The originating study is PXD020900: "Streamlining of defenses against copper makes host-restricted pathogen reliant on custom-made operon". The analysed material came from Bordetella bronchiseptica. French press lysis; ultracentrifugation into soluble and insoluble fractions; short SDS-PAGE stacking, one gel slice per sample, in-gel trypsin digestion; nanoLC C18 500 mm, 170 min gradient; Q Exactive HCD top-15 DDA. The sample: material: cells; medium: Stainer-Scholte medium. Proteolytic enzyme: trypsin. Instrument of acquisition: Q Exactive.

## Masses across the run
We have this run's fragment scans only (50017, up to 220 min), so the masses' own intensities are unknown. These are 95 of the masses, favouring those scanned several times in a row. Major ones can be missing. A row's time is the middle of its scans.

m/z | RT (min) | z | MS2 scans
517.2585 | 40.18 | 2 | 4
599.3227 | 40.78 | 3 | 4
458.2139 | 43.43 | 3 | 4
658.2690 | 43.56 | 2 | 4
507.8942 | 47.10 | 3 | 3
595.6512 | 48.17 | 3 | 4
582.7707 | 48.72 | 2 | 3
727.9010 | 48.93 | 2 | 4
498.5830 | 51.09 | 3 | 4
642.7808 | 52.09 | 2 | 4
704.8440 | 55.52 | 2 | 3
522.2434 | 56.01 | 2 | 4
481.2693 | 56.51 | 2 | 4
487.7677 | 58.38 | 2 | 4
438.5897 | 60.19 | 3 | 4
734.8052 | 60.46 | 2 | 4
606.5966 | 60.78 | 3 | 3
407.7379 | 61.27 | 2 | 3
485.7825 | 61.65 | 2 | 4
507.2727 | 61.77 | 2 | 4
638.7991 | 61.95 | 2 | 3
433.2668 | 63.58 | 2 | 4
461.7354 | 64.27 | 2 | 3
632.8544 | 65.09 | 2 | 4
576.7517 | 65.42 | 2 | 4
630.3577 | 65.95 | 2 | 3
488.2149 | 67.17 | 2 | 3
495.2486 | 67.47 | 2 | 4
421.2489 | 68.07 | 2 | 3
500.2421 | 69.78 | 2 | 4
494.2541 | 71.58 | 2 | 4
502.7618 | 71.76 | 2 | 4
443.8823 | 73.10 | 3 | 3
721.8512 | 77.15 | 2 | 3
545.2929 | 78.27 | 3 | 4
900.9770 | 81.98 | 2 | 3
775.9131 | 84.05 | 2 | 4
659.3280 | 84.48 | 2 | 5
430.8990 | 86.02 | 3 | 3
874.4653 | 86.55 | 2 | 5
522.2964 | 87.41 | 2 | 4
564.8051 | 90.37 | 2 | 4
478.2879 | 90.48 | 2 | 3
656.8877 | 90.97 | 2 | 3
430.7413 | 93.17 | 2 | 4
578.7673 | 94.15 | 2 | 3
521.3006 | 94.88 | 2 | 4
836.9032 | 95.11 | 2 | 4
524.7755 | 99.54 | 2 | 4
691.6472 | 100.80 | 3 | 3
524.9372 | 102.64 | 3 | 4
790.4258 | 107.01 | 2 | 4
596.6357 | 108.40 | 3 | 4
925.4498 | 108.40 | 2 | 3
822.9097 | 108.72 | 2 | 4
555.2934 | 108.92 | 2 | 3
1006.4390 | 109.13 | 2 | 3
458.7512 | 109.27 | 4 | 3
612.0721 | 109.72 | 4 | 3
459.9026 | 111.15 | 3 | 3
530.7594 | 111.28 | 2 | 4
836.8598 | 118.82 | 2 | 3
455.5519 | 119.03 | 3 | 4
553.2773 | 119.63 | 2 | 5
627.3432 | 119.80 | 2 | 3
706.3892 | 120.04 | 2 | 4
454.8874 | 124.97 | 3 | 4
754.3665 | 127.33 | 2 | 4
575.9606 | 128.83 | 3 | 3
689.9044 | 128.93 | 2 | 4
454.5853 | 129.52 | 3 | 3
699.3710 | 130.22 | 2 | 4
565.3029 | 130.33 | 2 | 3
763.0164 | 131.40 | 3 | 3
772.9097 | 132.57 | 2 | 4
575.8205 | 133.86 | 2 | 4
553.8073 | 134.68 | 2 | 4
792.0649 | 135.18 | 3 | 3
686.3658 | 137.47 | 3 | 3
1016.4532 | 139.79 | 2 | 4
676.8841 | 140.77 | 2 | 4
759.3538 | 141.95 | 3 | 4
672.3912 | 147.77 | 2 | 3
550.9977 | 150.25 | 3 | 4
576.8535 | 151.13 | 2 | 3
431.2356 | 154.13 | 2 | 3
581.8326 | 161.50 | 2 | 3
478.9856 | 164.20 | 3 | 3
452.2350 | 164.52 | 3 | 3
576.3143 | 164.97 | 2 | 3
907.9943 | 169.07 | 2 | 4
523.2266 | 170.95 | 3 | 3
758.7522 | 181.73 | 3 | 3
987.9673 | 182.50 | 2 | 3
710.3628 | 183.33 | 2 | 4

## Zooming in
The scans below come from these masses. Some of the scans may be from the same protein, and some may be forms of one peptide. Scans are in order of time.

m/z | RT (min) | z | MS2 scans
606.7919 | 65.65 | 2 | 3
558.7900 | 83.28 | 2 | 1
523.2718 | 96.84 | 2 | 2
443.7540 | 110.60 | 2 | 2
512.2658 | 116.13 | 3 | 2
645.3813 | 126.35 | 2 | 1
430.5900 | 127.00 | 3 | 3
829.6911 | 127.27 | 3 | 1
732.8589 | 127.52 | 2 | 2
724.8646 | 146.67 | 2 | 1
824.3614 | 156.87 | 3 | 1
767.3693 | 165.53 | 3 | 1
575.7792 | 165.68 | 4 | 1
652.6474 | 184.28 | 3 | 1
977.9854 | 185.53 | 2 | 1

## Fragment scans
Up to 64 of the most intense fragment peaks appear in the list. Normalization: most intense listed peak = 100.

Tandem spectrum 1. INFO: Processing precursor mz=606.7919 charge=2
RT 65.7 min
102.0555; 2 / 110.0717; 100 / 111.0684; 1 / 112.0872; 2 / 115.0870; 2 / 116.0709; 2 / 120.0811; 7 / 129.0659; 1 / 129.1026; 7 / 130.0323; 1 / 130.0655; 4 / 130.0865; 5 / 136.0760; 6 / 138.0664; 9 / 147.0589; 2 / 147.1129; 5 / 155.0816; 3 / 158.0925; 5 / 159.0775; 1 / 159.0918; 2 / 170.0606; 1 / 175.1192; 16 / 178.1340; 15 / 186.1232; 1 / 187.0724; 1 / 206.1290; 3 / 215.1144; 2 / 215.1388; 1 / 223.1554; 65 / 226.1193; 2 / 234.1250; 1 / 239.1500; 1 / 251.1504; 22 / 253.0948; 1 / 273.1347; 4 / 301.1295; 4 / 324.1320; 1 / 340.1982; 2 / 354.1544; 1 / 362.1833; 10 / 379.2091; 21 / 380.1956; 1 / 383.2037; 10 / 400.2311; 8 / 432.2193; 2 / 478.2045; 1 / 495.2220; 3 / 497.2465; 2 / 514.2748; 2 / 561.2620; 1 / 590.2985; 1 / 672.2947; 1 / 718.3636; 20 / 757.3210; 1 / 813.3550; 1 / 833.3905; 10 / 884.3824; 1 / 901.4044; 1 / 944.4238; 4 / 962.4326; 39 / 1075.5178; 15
Proposed sequence: no confident match

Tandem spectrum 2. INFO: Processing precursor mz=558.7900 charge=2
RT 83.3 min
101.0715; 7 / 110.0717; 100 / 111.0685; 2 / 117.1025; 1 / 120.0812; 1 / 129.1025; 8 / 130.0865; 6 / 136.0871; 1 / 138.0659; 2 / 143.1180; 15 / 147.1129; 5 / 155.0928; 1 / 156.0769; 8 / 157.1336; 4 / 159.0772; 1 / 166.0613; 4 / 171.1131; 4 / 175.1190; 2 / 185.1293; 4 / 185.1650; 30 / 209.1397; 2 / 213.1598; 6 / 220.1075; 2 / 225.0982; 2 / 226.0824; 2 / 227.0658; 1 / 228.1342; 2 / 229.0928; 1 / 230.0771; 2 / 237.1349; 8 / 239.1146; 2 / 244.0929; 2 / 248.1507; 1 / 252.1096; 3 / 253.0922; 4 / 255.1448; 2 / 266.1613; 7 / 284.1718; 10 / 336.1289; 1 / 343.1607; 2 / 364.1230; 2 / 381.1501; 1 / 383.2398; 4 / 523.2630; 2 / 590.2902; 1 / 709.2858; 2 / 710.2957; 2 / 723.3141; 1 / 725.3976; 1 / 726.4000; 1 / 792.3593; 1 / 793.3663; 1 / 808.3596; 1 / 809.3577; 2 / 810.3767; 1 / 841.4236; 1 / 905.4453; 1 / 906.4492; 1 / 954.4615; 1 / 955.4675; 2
Proposed sequence: no reliable match

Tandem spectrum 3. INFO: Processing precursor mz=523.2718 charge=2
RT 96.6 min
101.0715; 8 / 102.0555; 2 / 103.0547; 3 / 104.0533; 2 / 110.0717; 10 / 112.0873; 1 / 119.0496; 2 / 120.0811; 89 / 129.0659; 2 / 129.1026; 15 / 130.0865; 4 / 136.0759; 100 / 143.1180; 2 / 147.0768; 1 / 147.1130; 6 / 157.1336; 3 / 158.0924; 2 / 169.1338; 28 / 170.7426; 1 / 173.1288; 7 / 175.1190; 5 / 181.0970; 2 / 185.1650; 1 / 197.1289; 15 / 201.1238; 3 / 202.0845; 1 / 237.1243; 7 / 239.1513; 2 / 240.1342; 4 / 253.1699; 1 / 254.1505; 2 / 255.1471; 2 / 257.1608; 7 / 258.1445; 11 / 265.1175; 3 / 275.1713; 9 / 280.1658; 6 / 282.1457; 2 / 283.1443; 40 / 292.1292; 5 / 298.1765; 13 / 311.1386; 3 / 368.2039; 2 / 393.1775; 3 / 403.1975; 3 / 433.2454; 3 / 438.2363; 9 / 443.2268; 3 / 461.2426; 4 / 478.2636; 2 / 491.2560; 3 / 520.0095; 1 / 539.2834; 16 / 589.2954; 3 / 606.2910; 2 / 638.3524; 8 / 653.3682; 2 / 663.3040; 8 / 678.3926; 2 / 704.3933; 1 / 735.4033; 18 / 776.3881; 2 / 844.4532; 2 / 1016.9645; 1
Proposed sequence: FYPVTYQK, 0.99
Source protein: Phosphate/phosphite/phosphonate ABC transporter, periplasmic binding protein (phnD, A0ABR4RJL3)
Peak assignments: 101.0715 -> Imm-Q; 120.0811 -> Imm-F; 129.1026 -> y1-H2O; 130.0865 -> y1-NH3; 136.0759 -> Imm-Y; 147.1130 -> y1; 169.1338 -> internal PV-CO; 173.1288 -> internal VT-CO; 197.1289 -> internal PV; 201.1238 -> internal VT; 237.1243 -> internal TY-CO; 257.1608 -> y2-H2O; 258.1445 -> y2-NH3; 265.1175 -> internal TY; 275.1713 -> y2; 280.1658 -> internal PVT-H2O; 283.1443 -> a2; 292.1292 -> internal YQ; 298.1765 -> internal PVT; 311.1386 -> b2; 368.2039 -> y6^2+; 393.1775 -> internal TYQ; 438.2363 -> y3; 461.2426 -> internal YPVT; 539.2834 -> y4; 589.2954 -> internal PVTYQ; 638.3524 -> y5; 735.4033 -> y6

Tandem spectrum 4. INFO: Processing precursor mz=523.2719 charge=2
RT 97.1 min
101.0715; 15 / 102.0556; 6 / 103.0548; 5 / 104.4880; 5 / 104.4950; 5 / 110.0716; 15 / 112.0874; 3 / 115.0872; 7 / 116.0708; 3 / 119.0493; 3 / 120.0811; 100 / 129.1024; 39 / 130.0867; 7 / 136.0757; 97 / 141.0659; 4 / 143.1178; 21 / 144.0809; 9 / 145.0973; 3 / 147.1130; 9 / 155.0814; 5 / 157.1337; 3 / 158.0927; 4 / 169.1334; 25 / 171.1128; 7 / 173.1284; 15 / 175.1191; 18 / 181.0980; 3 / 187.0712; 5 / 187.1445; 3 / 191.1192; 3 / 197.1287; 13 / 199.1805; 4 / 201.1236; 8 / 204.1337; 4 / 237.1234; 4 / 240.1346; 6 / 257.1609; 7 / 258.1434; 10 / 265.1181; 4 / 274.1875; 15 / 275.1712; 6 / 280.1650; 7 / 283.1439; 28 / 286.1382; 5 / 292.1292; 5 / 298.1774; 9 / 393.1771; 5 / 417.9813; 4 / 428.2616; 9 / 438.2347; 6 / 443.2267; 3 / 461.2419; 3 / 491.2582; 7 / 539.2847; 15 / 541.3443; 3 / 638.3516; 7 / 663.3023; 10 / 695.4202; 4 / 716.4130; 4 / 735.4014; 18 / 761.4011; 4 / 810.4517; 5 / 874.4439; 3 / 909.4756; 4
Same precursor as scan 3 and at about the same time. Recurring here: scan 3's y1, y2, y3, y4, y5 and y6.
Proposed sequence: FYPVTYQK, 0.99
Source protein: Phosphate/phosphite/phosphonate ABC transporter, periplasmic binding protein (phnD, A0ABR4RJL3)
Peak assignments: 101.0715 -> Imm-Q; 120.0811 -> Imm-F; 129.1024 -> y1-H2O; 130.0867 -> y1-NH3; 136.0757 -> Imm-Y; 147.1130 -> y1; 169.1334 -> internal PV-CO; 173.1284 -> internal VT-CO; 197.1287 -> internal PV; 201.1236 -> internal VT; 237.1234 -> internal TY-CO; 257.1609 -> y2-H2O; 258.1434 -> y2-NH3; 265.1181 -> internal TY; 275.1712 -> y2; 280.1650 -> internal PVT-H2O; 283.1439 -> a2; 292.1292 -> internal YQ; 298.1774 -> internal PVT; 393.1771 -> internal TYQ; 438.2347 -> y3; 461.2419 -> internal YPVT; 539.2847 -> y4; 638.3516 -> y5; 735.4014 -> y6

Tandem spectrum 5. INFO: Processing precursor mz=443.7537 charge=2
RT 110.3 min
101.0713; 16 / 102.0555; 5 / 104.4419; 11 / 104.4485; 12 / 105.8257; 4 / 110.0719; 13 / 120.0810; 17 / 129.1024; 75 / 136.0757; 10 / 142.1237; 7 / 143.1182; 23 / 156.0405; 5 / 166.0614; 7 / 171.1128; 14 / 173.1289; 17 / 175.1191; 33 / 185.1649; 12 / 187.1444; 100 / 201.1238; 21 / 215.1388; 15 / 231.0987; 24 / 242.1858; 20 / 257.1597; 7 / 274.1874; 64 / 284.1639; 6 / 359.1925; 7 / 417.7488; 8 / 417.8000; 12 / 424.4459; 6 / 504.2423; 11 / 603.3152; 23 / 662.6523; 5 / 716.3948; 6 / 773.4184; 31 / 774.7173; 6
Proposed sequence: LGLVDDVR, 0.99
Source protein: tRNA uridine 5-carboxymethylaminomethyl modification enzyme MnmG (mnmG, Q7WRF1)
Peak assignments: 143.1182 -> a2; 171.1128 -> b2; 175.1191 -> y1; 257.1597 -> y2-NH3; 274.1874 -> y2; 504.2423 -> y4; 603.3152 -> y5; 716.3948 -> y6; 773.4184 -> y7

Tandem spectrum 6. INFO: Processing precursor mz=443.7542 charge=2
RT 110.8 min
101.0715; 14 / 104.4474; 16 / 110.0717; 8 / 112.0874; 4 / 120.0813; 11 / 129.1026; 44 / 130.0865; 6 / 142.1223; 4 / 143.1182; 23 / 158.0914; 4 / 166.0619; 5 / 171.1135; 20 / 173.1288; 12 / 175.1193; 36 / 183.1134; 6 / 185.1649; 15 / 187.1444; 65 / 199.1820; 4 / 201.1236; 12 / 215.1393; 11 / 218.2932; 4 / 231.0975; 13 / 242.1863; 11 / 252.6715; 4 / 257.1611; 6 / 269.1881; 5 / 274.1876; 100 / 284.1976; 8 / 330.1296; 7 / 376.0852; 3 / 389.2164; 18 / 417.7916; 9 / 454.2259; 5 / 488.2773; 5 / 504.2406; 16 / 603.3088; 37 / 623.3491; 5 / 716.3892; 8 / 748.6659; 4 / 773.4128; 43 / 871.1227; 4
Same precursor as scan 5. The peaks in common include that scan's b2, y1, y2, y4, y5, y6 and y7.
Proposed sequence: LGLVDDVR, 0.99
Source protein: tRNA uridine 5-carboxymethylaminomethyl modification enzyme MnmG (mnmG, Q7WRF1)
Peak assignments: 112.0874 -> Imm-R-NH3; 143.1182 -> a2; 158.0914 -> y1-NH3; 171.1135 -> b2; 175.1193 -> y1; 257.1611 -> y2-NH3; 274.1876 -> y2; 284.1976 -> b3; 330.1296 -> internal VDD; 389.2164 -> y3; 504.2406 -> y4; 603.3088 -> y5; 716.3892 -> y6; 773.4128 -> y7

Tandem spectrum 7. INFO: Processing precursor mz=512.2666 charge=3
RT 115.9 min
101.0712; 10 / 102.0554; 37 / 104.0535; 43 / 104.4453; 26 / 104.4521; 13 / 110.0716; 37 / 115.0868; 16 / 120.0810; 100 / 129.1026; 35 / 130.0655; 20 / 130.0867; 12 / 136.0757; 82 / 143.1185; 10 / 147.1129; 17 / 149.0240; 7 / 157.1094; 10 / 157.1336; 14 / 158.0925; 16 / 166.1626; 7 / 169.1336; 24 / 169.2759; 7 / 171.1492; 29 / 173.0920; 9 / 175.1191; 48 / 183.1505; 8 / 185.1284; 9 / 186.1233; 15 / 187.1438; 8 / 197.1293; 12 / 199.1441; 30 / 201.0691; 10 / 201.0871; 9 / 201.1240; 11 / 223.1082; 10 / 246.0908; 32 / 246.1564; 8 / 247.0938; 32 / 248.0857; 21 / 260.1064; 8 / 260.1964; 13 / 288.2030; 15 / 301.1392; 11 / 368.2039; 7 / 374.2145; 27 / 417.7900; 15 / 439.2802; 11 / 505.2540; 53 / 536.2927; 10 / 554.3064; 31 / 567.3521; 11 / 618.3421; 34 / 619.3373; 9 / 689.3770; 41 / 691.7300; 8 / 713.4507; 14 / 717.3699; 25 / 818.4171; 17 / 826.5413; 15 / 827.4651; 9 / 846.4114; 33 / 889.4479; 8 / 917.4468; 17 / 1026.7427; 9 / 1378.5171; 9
Proposed sequence: RPNVSYEALMQAR, 0.99
Source protein: tRNA uridine 5-carboxymethylaminomethyl modification enzyme MnmG (mnmG, Q7WRF1)
Peak assignments: 101.0712 -> Imm-Q; 102.0554 -> Imm-E; 104.0535 -> Imm-M; 136.0757 -> Imm-Y; 157.1094 -> y1-H2O; 158.0925 -> y1-NH3; 175.1191 -> y1; 246.1564 -> y2; 368.2039 -> b3; 374.2145 -> y3; 505.2540 -> y4; 536.2927 -> b5-H2O; 554.3064 -> b5; 618.3421 -> y5; 689.3770 -> y6; 717.3699 -> b6; 818.4171 -> y7; 846.4114 -> b7; 889.4479 -> a8; 917.4468 -> b8

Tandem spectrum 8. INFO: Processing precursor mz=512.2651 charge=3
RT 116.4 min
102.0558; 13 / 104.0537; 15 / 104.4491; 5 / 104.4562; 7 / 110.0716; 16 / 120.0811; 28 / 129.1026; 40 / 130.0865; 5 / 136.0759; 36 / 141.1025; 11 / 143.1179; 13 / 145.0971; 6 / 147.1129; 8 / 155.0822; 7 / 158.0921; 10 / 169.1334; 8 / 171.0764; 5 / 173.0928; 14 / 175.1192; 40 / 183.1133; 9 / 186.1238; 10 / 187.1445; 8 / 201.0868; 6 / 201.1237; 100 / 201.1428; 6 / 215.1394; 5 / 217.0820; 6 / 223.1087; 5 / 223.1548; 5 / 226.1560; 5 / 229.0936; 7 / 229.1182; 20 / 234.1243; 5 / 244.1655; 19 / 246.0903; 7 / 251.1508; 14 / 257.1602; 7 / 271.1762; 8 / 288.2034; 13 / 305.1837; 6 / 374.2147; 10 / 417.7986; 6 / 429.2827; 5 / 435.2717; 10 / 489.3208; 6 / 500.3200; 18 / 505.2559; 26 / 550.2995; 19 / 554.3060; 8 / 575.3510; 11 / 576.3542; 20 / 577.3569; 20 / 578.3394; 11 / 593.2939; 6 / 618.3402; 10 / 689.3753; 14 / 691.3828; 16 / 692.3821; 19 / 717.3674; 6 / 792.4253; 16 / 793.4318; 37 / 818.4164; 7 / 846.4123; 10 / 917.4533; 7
Same precursor as scan 7. Recurring here: scan 7's b7, b8, y1, y3, y4, y5, y6 and y7.
Proposed sequence: RPNVSYEALMQAR, 0.99
Source protein: tRNA uridine 5-carboxymethylaminomethyl modification enzyme MnmG (mnmG, Q7WRF1)
Peak assignments: 102.0558 -> Imm-E; 104.0537 -> Imm-M; 136.0759 -> Imm-Y; 158.0921 -> y1-NH3; 175.1192 -> y1; 374.2147 -> y3; 505.2559 -> y4; 554.3060 -> b5; 618.3402 -> y5; 689.3753 -> y6; 717.3674 -> b6; 818.4164 -> y7; 846.4123 -> b7; 917.4533 -> b8

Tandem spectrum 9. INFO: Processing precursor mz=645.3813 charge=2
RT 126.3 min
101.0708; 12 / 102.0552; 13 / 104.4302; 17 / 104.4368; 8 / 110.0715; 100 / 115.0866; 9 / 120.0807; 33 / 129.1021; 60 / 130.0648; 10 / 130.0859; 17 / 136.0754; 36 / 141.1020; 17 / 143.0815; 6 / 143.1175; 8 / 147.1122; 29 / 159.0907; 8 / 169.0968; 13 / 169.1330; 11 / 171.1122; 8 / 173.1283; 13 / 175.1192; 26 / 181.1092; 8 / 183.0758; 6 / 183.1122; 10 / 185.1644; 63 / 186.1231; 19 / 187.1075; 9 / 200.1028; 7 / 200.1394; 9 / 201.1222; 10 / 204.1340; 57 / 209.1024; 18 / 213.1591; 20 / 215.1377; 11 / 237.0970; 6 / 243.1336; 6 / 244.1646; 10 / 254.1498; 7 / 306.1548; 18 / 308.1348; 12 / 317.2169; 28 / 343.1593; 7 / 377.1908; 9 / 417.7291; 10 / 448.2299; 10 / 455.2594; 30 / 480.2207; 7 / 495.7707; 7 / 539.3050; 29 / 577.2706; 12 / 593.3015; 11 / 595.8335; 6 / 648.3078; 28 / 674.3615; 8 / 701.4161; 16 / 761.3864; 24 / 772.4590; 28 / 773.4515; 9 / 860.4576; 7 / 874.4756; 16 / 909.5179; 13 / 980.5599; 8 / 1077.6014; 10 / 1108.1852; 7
Proposed sequence: VLPAHAAEALLGK, 0.99
Source protein: tRNA uridine 5-carboxymethylaminomethyl modification enzyme MnmG (mnmG, Q7WRF1)
Peak assignments: 102.0552 -> Imm-E; 110.0715 -> Imm-H; 115.0866 -> internal AA-CO; 129.1021 -> y1-H2O; 130.0859 -> y1-NH3; 141.1020 -> internal PA-CO; 143.0815 -> internal AA; 143.1175 -> internal LG-CO; 147.1122 -> y1; 169.0968 -> internal PA; 171.1122 -> internal LG; 181.1092 -> internal AH-CO; 185.1644 -> a2; 186.1231 -> y2-H2O; 187.1075 -> y2-NH3; 204.1340 -> y2; 209.1024 -> internal AH; 213.1591 -> b2; 306.1548 -> internal PAH; 317.2169 -> y3; 343.1593 -> internal AAEA; 377.1908 -> internal PAHA; 448.2299 -> internal PAHAA; 455.2594 -> y9^2+; 539.3050 -> y11^2+; 577.2706 -> internal PAHAAE; 701.4161 -> y7; 772.4590 -> y8; 860.4576 -> b9; 909.5179 -> y9; 1077.6014 -> y11

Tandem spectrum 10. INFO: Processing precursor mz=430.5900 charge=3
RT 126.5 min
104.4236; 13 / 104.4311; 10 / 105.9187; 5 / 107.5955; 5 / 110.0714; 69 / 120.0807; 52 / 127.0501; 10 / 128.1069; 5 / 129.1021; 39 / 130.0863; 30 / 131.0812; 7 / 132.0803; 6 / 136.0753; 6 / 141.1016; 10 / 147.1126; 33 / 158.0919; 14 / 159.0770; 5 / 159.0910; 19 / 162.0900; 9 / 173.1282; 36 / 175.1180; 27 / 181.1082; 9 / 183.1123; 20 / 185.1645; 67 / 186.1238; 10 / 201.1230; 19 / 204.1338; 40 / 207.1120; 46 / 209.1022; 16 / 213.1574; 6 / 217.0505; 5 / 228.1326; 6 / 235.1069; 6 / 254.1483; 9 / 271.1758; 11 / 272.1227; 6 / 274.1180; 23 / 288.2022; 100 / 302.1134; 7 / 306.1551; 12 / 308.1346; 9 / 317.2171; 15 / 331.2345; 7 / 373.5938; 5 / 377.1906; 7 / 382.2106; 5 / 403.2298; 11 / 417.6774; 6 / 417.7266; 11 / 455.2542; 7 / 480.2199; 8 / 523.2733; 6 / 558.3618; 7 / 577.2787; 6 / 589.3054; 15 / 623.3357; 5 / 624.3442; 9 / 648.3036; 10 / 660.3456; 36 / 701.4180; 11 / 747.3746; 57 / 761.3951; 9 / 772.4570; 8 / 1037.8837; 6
The same neutral mass as scan 9, in a different charge state and at about the same time. Recurring here: that scan's b2, y1, y2, y3, y7 and y8.
Proposed sequence: VLPAHAAEALLGK, 0.99
Source protein: tRNA uridine 5-carboxymethylaminomethyl modification enzyme MnmG (mnmG, Q7WRF1)
Peak assignments: 110.0714 -> Imm-H; 129.1021 -> y1-H2O; 130.0863 -> y1-NH3; 147.1126 -> y1; 185.1645 -> a2; 186.1238 -> y2-H2O; 204.1338 -> y2; 213.1574 -> b2; 272.1227 -> internal AAE; 306.1551 -> internal PAH; 317.2171 -> y3; 377.1906 -> internal PAHA; 701.4180 -> y7; 772.4570 -> y8
Likely co-fragmented peptide: LSAWDLR [z=2] - 175.1180 -> y1; 201.1230 -> b2; 288.2022 -> y2; 403.2298 -> y3; 589.3054 -> y4; 660.3456 -> y5; 747.3746 -> y6

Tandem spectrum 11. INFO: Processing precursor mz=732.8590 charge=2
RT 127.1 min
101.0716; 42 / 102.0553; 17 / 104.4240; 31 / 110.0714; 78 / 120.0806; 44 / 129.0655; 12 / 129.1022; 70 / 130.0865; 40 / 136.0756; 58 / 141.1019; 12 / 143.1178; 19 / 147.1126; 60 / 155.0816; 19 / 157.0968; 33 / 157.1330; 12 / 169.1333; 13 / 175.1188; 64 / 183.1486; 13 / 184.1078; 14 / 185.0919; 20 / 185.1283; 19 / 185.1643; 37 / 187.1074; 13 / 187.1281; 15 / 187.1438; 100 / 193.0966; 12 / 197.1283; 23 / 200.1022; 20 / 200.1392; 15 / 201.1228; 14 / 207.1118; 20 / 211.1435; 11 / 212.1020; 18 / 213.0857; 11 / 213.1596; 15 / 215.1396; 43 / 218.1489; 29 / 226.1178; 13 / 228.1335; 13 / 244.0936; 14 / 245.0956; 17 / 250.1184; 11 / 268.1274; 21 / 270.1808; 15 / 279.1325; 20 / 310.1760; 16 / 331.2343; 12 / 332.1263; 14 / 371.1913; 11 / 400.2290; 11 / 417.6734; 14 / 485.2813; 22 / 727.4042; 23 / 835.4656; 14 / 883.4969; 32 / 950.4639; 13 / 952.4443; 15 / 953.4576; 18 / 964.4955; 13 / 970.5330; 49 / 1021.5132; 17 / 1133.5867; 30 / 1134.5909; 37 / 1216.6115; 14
Proposed sequence: SPM(+15.99)YSGVIEGVGPR, 0.99
Source protein: tRNA uridine 5-carboxymethylaminomethyl modification enzyme MnmG (mnmG, Q7WRF1)
Peak assignments: 102.0553 -> Imm-E; 136.0756 -> Imm-Y; 157.0968 -> a2; 175.1188 -> y1; 185.0919 -> b2; 268.1274 -> b3-CH4SO; 270.1808 -> internal GVI; 332.1263 -> b3; 485.2813 -> y5; 727.4042 -> y7; 883.4969 -> y9; 970.5330 -> y10; 1133.5867 -> y11; 1134.5909 -> y11 isotope

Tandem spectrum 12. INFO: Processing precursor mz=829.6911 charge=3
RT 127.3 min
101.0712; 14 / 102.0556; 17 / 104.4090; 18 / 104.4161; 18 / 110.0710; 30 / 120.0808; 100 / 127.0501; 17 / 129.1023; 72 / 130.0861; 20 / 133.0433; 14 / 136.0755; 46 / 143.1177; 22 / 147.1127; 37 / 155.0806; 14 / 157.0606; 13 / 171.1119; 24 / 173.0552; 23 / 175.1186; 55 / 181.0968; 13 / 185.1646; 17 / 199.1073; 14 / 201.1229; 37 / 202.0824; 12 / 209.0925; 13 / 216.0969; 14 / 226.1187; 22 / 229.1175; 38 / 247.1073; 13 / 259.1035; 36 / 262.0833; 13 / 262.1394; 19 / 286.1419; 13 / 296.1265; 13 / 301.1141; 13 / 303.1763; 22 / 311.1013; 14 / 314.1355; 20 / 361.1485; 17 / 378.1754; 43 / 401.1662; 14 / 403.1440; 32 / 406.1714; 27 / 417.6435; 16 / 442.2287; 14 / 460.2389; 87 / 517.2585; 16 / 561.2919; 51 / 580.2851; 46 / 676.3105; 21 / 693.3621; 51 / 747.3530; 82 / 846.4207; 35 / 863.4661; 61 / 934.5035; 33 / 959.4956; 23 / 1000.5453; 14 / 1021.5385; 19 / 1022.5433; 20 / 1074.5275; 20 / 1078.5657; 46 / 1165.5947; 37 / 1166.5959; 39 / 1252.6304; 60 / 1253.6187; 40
Proposed sequence: GDLDNM(+15.99)YC(+57.02)DANKDLVADTPTDK, 0.99
Source protein: Phosphate/phosphite/phosphonate ABC transporter, periplasmic binding protein (phnD, A0ABR4RJL3)
Peak assignments: 129.1023 -> y1-H2O; 130.0861 -> y1-NH3; 133.0433 -> Imm-C(cam); 136.0755 -> Imm-Y; 147.1127 -> y1; 173.0552 -> b2; 262.1394 -> y2; 286.1419 -> b3; 301.1141 -> internal DAN; 314.1355 -> internal DTP; 401.1662 -> b4; 442.2287 -> y4-H2O; 460.2389 -> y4; 561.2919 -> y5; 676.3105 -> y6; 747.3530 -> y7; 846.4207 -> y8; 959.4956 -> y9; 1074.5275 -> y10

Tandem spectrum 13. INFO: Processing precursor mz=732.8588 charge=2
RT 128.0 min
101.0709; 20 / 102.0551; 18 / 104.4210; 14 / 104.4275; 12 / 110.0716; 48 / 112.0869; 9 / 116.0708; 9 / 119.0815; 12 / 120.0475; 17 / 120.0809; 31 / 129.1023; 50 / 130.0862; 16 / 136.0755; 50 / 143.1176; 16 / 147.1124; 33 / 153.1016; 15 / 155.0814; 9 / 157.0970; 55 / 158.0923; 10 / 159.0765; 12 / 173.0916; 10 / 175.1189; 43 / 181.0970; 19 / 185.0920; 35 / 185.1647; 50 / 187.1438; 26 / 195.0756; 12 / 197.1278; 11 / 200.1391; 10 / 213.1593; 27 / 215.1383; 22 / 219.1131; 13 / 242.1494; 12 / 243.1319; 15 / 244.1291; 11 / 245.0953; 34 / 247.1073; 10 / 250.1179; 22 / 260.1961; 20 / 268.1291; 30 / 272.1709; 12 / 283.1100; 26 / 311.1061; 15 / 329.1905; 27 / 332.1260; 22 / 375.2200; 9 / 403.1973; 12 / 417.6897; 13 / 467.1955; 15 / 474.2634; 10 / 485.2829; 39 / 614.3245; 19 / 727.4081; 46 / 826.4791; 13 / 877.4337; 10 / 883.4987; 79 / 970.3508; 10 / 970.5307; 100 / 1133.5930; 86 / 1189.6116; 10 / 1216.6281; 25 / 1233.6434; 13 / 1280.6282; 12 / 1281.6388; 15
The same precursor as scan 11. Recurring here: that scan's b2, b3, y1, y5, y7, y9, y10 and y11.
Proposed sequence: SPM(+15.99)YSGVIEGVGPR, 0.99
Source protein: tRNA uridine 5-carboxymethylaminomethyl modification enzyme MnmG (mnmG, Q7WRF1)
Peak assignments: 102.0551 -> Imm-E; 112.0869 -> Imm-R-NH3; 136.0755 -> Imm-Y; 155.0814 -> internal GP; 157.0970 -> a2; 158.0923 -> y1-NH3; 175.1189 -> y1; 185.0920 -> b2; 185.1647 -> internal VI-CO; 213.1593 -> internal VI; 215.1383 -> internal IE-CO; 243.1319 -> internal IE; 244.1291 -> internal SGV; 245.0953 -> internal PM(+15.99); 268.1291 -> b3-CH4SO; 272.1709 -> y2; 283.1100 -> internal M(+15.99)Y-CO; 311.1061 -> internal M(+15.99)Y; 329.1905 -> y3; 332.1260 -> b3; 485.2829 -> y5; 614.3245 -> y6; 727.4081 -> y7; 826.4791 -> y8; 883.4987 -> y9; 970.5307 -> y10; 1133.5930 -> y11; 1216.6281 -> y12-CH4SO; 1280.6282 -> y12; 1281.6388 -> y12 isotope

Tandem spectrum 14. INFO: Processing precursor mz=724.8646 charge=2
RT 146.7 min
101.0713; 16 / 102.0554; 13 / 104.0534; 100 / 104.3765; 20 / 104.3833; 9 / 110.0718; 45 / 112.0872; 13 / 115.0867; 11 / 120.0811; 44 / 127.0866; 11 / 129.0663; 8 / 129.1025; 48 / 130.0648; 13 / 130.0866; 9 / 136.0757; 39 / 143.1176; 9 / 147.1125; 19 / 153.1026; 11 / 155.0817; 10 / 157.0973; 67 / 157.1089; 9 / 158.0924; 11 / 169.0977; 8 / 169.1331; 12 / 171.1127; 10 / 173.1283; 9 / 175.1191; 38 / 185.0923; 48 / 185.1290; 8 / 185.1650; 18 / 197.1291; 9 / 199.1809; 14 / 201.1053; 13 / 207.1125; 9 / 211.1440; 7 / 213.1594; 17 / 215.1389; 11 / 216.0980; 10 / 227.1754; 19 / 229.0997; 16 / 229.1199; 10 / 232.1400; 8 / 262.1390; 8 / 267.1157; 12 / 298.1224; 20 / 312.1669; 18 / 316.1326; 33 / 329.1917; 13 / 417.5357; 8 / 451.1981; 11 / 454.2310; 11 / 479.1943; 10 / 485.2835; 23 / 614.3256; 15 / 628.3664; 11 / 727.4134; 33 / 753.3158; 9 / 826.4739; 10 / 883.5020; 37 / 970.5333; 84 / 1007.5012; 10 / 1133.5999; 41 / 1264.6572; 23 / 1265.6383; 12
Against scan 13, this peptide measures about 15.99 Da lighter. Shared peaks include scan 13's y3, y5, y6, y7, y8, y9, y10 and y11. Shifted by that mass: that scan's b3 to 316.1326.
Proposed sequence: SPMYSGVIEGVGPR, 0.99
Source protein: tRNA uridine 5-carboxymethylaminomethyl modification enzyme MnmG (mnmG, Q7WRF1)
Peak assignments: 102.0554 -> Imm-E; 104.0534 -> Imm-M; 112.0872 -> Imm-R-NH3; 127.0866 -> internal GP-CO; 136.0757 -> Imm-Y; 155.0817 -> internal GP; 157.0973 -> a2; 157.1089 -> y1-H2O; 158.0924 -> y1-NH3; 175.1191 -> y1; 185.0923 -> b2; 185.1650 -> internal VI-CO; 201.1053 -> internal PM-CO; 213.1594 -> internal VI; 229.0997 -> internal PM; 298.1224 -> b3-H2O; 312.1669 -> y3-NH3; 316.1326 -> b3; 329.1917 -> y3; 451.1981 -> a4; 479.1943 -> b4; 485.2835 -> y5; 614.3256 -> y6; 727.4134 -> y7; 826.4739 -> y8; 883.5020 -> y9; 970.5333 -> y10; 1133.5999 -> y11

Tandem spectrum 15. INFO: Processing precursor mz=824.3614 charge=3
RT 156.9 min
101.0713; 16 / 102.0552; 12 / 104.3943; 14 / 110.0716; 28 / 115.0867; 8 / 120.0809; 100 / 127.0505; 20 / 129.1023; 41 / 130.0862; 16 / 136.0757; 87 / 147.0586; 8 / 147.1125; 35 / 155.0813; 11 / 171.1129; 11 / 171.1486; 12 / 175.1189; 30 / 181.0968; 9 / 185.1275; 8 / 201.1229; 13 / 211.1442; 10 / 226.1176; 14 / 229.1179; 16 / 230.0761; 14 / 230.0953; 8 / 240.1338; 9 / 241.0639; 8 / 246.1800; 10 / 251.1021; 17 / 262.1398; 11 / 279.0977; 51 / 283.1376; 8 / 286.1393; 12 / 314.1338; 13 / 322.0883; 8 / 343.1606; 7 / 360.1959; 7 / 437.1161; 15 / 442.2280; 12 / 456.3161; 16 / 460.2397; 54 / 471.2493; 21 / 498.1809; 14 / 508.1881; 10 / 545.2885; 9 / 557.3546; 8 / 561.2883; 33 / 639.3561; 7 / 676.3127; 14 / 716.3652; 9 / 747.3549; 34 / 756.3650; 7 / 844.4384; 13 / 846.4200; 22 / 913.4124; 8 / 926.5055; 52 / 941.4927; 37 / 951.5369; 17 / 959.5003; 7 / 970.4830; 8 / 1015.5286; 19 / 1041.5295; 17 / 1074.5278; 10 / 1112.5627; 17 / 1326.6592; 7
Against scan 12, the neutral mass is about 15.99 Da lighter. Shared peaks include scan 12's y2, y4, y5, y6, y7, y8, y9 and y10.
Proposed sequence: GDLDNMYC(+57.02)DANKDLVADTPTDK, 0.99
Source protein: Phosphate/phosphite/phosphonate ABC transporter, periplasmic binding protein (phnD, A0ABR4RJL3)
Peak assignments: 129.1023 -> y1-H2O; 130.0862 -> y1-NH3; 136.0757 -> Imm-Y; 147.1125 -> y1; 262.1398 -> y2; 286.1393 -> b3; 314.1338 -> internal DTP; 343.1606 -> internal LDN; 442.2280 -> y4-H2O; 460.2397 -> y4; 471.2493 -> y9-H2O^2+; 498.1809 -> b5-NH3; 561.2883 -> y5; 676.3127 -> y6; 747.3549 -> y7; 846.4200 -> y8; 913.4124 -> y16^2+; 941.4927 -> y9-H2O; 959.5003 -> y9; 1074.5278 -> y10

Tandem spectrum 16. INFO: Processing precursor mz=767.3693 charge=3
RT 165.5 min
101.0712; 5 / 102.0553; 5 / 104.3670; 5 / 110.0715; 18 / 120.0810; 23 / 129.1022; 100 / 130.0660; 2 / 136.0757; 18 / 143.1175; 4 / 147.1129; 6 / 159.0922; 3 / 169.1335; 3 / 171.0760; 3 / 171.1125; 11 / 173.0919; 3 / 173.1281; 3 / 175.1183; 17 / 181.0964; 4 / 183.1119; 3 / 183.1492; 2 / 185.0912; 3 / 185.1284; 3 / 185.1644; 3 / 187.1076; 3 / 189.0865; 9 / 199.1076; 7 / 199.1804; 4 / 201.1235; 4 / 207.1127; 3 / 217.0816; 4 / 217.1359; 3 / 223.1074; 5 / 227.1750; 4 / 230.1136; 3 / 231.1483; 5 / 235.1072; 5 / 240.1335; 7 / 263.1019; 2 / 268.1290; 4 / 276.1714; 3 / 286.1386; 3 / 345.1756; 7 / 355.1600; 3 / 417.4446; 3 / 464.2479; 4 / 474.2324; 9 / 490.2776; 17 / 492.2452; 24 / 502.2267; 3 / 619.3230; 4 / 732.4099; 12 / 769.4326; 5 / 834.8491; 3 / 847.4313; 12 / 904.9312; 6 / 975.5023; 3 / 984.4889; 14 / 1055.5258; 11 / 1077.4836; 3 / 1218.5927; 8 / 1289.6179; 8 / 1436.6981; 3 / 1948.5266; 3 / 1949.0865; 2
Proposed sequence: SEKFPTSSFAYAHDLEPAFR, 0.99
Source protein: Phosphate/phosphite/phosphonate ABC transporter, periplasmic binding protein (phnD, A0ABR4RJL3)
Peak assignments: 102.0553 -> Imm-E; 110.0715 -> Imm-H; 120.0810 -> Imm-F; 136.0757 -> Imm-Y; 171.1125 -> internal PT-CO; 173.0919 -> b3^2+; 175.1183 -> y1; 181.0964 -> internal PT-H2O; 189.0865 -> a2; 199.1076 -> internal PT; 207.1127 -> internal SF-CO; 217.0816 -> b2; 235.1072 -> internal SF; 268.1290 -> internal PTS-H2O; 276.1714 -> internal KF; 286.1386 -> internal PTS; 345.1756 -> b3; 464.2479 -> a4; 474.2324 -> b4-H2O; 490.2776 -> y4; 492.2452 -> b4; 619.3230 -> y5; 732.4099 -> y6; 847.4313 -> y7; 904.9312 -> y16^2+; 984.4889 -> y8; 1055.5258 -> y9; 1218.5927 -> y10; 1289.6179 -> y11; 1436.6981 -> y12

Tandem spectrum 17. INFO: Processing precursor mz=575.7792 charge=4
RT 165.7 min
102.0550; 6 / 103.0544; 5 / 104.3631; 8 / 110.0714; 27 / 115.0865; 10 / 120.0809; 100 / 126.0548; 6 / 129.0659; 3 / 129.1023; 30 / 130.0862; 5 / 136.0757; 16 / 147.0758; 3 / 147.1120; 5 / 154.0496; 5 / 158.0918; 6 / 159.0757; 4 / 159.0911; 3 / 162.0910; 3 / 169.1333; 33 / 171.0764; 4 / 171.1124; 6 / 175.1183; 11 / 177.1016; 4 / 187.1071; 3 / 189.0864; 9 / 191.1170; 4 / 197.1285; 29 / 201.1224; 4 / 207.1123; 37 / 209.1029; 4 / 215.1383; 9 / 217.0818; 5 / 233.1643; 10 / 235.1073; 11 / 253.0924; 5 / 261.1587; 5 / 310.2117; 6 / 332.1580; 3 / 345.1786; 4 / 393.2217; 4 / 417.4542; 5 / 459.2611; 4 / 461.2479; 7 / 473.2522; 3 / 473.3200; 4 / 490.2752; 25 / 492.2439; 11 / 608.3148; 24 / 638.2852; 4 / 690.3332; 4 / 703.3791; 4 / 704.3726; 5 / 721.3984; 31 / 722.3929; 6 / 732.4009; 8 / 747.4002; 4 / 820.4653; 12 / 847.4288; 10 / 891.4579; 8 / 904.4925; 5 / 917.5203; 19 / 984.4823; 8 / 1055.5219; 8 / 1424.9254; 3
Same neutral mass as scan 16, in a different charge state and at about the same time. Shared peaks include scan 16's b3, b4, y1, y4, y6, y7, y8 and y9.
Proposed sequence: SEKFPTSSFAYAHDLEPAFR, 0.99
Source protein: Phosphate/phosphite/phosphonate ABC transporter, periplasmic binding protein (phnD, A0ABR4RJL3)
Peak assignments: 102.0550 -> Imm-E; 110.0714 -> Imm-H; 120.0809 -> Imm-F; 136.0757 -> Imm-Y; 158.0918 -> y1-NH3; 175.1183 -> y1; 189.0864 -> a2; 217.0818 -> b2; 345.1786 -> b3; 393.2217 -> y3; 473.2522 -> y4-NH3; 490.2752 -> y4; 492.2439 -> b4; 732.4009 -> y6; 847.4288 -> y7; 984.4823 -> y8; 1055.5219 -> y9
Likely co-fragmented peptide: SFPVIFSQAR [z=2] - 235.1073 -> b2; 332.1580 -> b3; 461.2479 -> y4; 608.3148 -> y5; 721.3984 -> y6; 820.4653 -> y7; 917.5203 -> y8

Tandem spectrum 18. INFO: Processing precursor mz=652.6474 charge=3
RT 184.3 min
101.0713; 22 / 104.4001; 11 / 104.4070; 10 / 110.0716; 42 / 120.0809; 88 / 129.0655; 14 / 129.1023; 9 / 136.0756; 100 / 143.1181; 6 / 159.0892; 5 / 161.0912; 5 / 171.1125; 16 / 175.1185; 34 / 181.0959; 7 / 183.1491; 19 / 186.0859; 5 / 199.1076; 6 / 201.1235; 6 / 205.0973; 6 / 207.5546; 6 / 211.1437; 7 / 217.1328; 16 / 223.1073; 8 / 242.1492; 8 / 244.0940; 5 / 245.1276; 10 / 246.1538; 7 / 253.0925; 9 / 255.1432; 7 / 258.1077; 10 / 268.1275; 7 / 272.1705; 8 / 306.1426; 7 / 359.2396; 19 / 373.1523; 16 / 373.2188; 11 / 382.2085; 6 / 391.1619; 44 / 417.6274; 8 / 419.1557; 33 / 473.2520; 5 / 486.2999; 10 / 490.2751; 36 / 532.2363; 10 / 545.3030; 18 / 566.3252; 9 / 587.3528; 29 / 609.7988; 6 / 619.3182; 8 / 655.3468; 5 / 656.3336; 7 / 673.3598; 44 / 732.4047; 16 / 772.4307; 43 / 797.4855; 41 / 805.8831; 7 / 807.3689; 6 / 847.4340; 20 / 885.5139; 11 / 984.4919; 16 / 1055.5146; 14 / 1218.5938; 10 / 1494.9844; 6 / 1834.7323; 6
Compared with scan 16, this peptide measures about 344.17 Da lighter. Recurring here: that scan's y1, y4, y5, y6, y7, y8, y9 and y10.
Proposed sequence: FPTSSFAYAHDLEPAFR, 0.99
Source protein: Phosphate/phosphite/phosphonate ABC transporter, periplasmic binding protein (phnD, A0ABR4RJL3)
Peak assignments: 110.0716 -> Imm-H; 120.0809 -> Imm-F; 136.0756 -> Imm-Y; 171.1125 -> internal PT-CO; 175.1185 -> y1; 181.0959 -> internal PT-H2O; 199.1076 -> internal PT; 217.1328 -> a2; 245.1276 -> b2; 253.0925 -> internal HD; 306.1426 -> internal SFA; 473.2520 -> y4-NH3; 490.2751 -> y4; 609.7988 -> y10^2+; 619.3182 -> y5; 732.4047 -> y6; 805.8831 -> y14^2+; 847.4340 -> y7; 984.4919 -> y8; 1055.5146 -> y9; 1218.5938 -> y10

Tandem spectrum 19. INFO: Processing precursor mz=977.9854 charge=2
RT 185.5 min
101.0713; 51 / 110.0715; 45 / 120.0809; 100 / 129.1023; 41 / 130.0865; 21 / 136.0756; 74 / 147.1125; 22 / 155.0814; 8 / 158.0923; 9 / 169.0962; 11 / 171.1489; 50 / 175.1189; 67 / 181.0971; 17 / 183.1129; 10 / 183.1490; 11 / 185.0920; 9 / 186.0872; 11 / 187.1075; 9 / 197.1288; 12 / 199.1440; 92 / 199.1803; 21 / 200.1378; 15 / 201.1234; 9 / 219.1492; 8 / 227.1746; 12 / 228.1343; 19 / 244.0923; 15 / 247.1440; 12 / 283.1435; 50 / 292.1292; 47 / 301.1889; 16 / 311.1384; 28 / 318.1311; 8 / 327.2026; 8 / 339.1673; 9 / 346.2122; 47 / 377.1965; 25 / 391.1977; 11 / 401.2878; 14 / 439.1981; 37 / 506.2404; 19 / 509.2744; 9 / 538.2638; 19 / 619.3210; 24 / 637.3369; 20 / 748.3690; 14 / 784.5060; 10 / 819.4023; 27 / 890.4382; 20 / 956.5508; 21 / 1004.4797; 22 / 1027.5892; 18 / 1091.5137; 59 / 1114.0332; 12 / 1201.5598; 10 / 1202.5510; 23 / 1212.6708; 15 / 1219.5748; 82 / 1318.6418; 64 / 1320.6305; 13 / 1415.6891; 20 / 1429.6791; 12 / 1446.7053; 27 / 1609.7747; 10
Proposed sequence: VVFYQVQSNAAEIEAMR, 0.99
Source protein: Phosphate/phosphite/phosphonate ABC transporter, periplasmic binding protein (phnD, A0ABR4RJL3)
Peak assignments: 101.0713 -> Imm-Q; 120.0809 -> Imm-F; 136.0756 -> Imm-Y; 158.0923 -> y1-NH3; 171.1489 -> a2; 175.1189 -> y1; 186.0872 -> internal NA; 199.1440 -> b2; 200.1378 -> internal QV-CO; 219.1492 -> internal VF-CO; 228.1343 -> internal QV; 247.1440 -> internal VF; 283.1435 -> internal FY-CO; 292.1292 -> internal YQ; 311.1384 -> internal FY; 346.2122 -> b3; 377.1965 -> y3; 391.1977 -> internal YQV; 439.1981 -> internal FYQ; 506.2404 -> y4; 509.2744 -> b4; 538.2638 -> internal VFYQ; 619.3210 -> y5; 637.3369 -> b5; 748.3690 -> y6; 819.4023 -> y7; 890.4382 -> y8; 1004.4797 -> y9; 1091.5137 -> y10; 1201.5598 -> y11-H2O; 1202.5510 -> y11-NH3; 1219.5748 -> y11; 1318.6418 -> y12; 1429.6791 -> y13-NH3; 1446.7053 -> y13; 1609.7747 -> y14

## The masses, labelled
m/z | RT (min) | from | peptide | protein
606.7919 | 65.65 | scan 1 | unknown | -
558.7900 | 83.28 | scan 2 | unknown | -
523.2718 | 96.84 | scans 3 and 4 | FYPVTYQK | phnD
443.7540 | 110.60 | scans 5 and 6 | LGLVDDVR | mnmG
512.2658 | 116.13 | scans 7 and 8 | RPNVSYEALMQAR | mnmG
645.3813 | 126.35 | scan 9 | VLPAHAAEALLGK | mnmG
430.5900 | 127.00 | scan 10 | VLPAHAAEALLGK | mnmG
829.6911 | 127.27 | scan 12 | GDLDNM(+15.99)YC(+57.02)DANKDLVADTPTDK | phnD
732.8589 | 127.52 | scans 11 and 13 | SPM(+15.99)YSGVIEGVGPR | mnmG
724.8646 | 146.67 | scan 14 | SPMYSGVIEGVGPR | mnmG
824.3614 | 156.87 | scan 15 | GDLDNMYC(+57.02)DANKDLVADTPTDK | phnD
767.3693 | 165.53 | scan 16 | SEKFPTSSFAYAHDLEPAFR | phnD
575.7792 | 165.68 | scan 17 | SEKFPTSSFAYAHDLEPAFR | phnD
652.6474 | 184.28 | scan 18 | FPTSSFAYAHDLEPAFR | phnD
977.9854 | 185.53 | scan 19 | VVFYQVQSNAAEIEAMR | phnD

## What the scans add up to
- Scans 3, 4, 12, 15, 16, 17, 18 and 19: 5 peptides of Phosphate/phosphite/phosphonate ABC transporter, periplasmic binding protein (phnD, A0ABR4RJL3). These scans cover residues 33-54, 95-111, 251-270 and 296-303 of its 335 residues.
- Scans 5, 6, 7, 8, 9, 10, 11, 13 and 14: 4 peptides of tRNA uridine 5-carboxymethylaminomethyl modification enzyme MnmG (mnmG, Q7WRF1). These scans cover residues 263-276, 456-463, 490-502 and 516-528 of its 639 residues.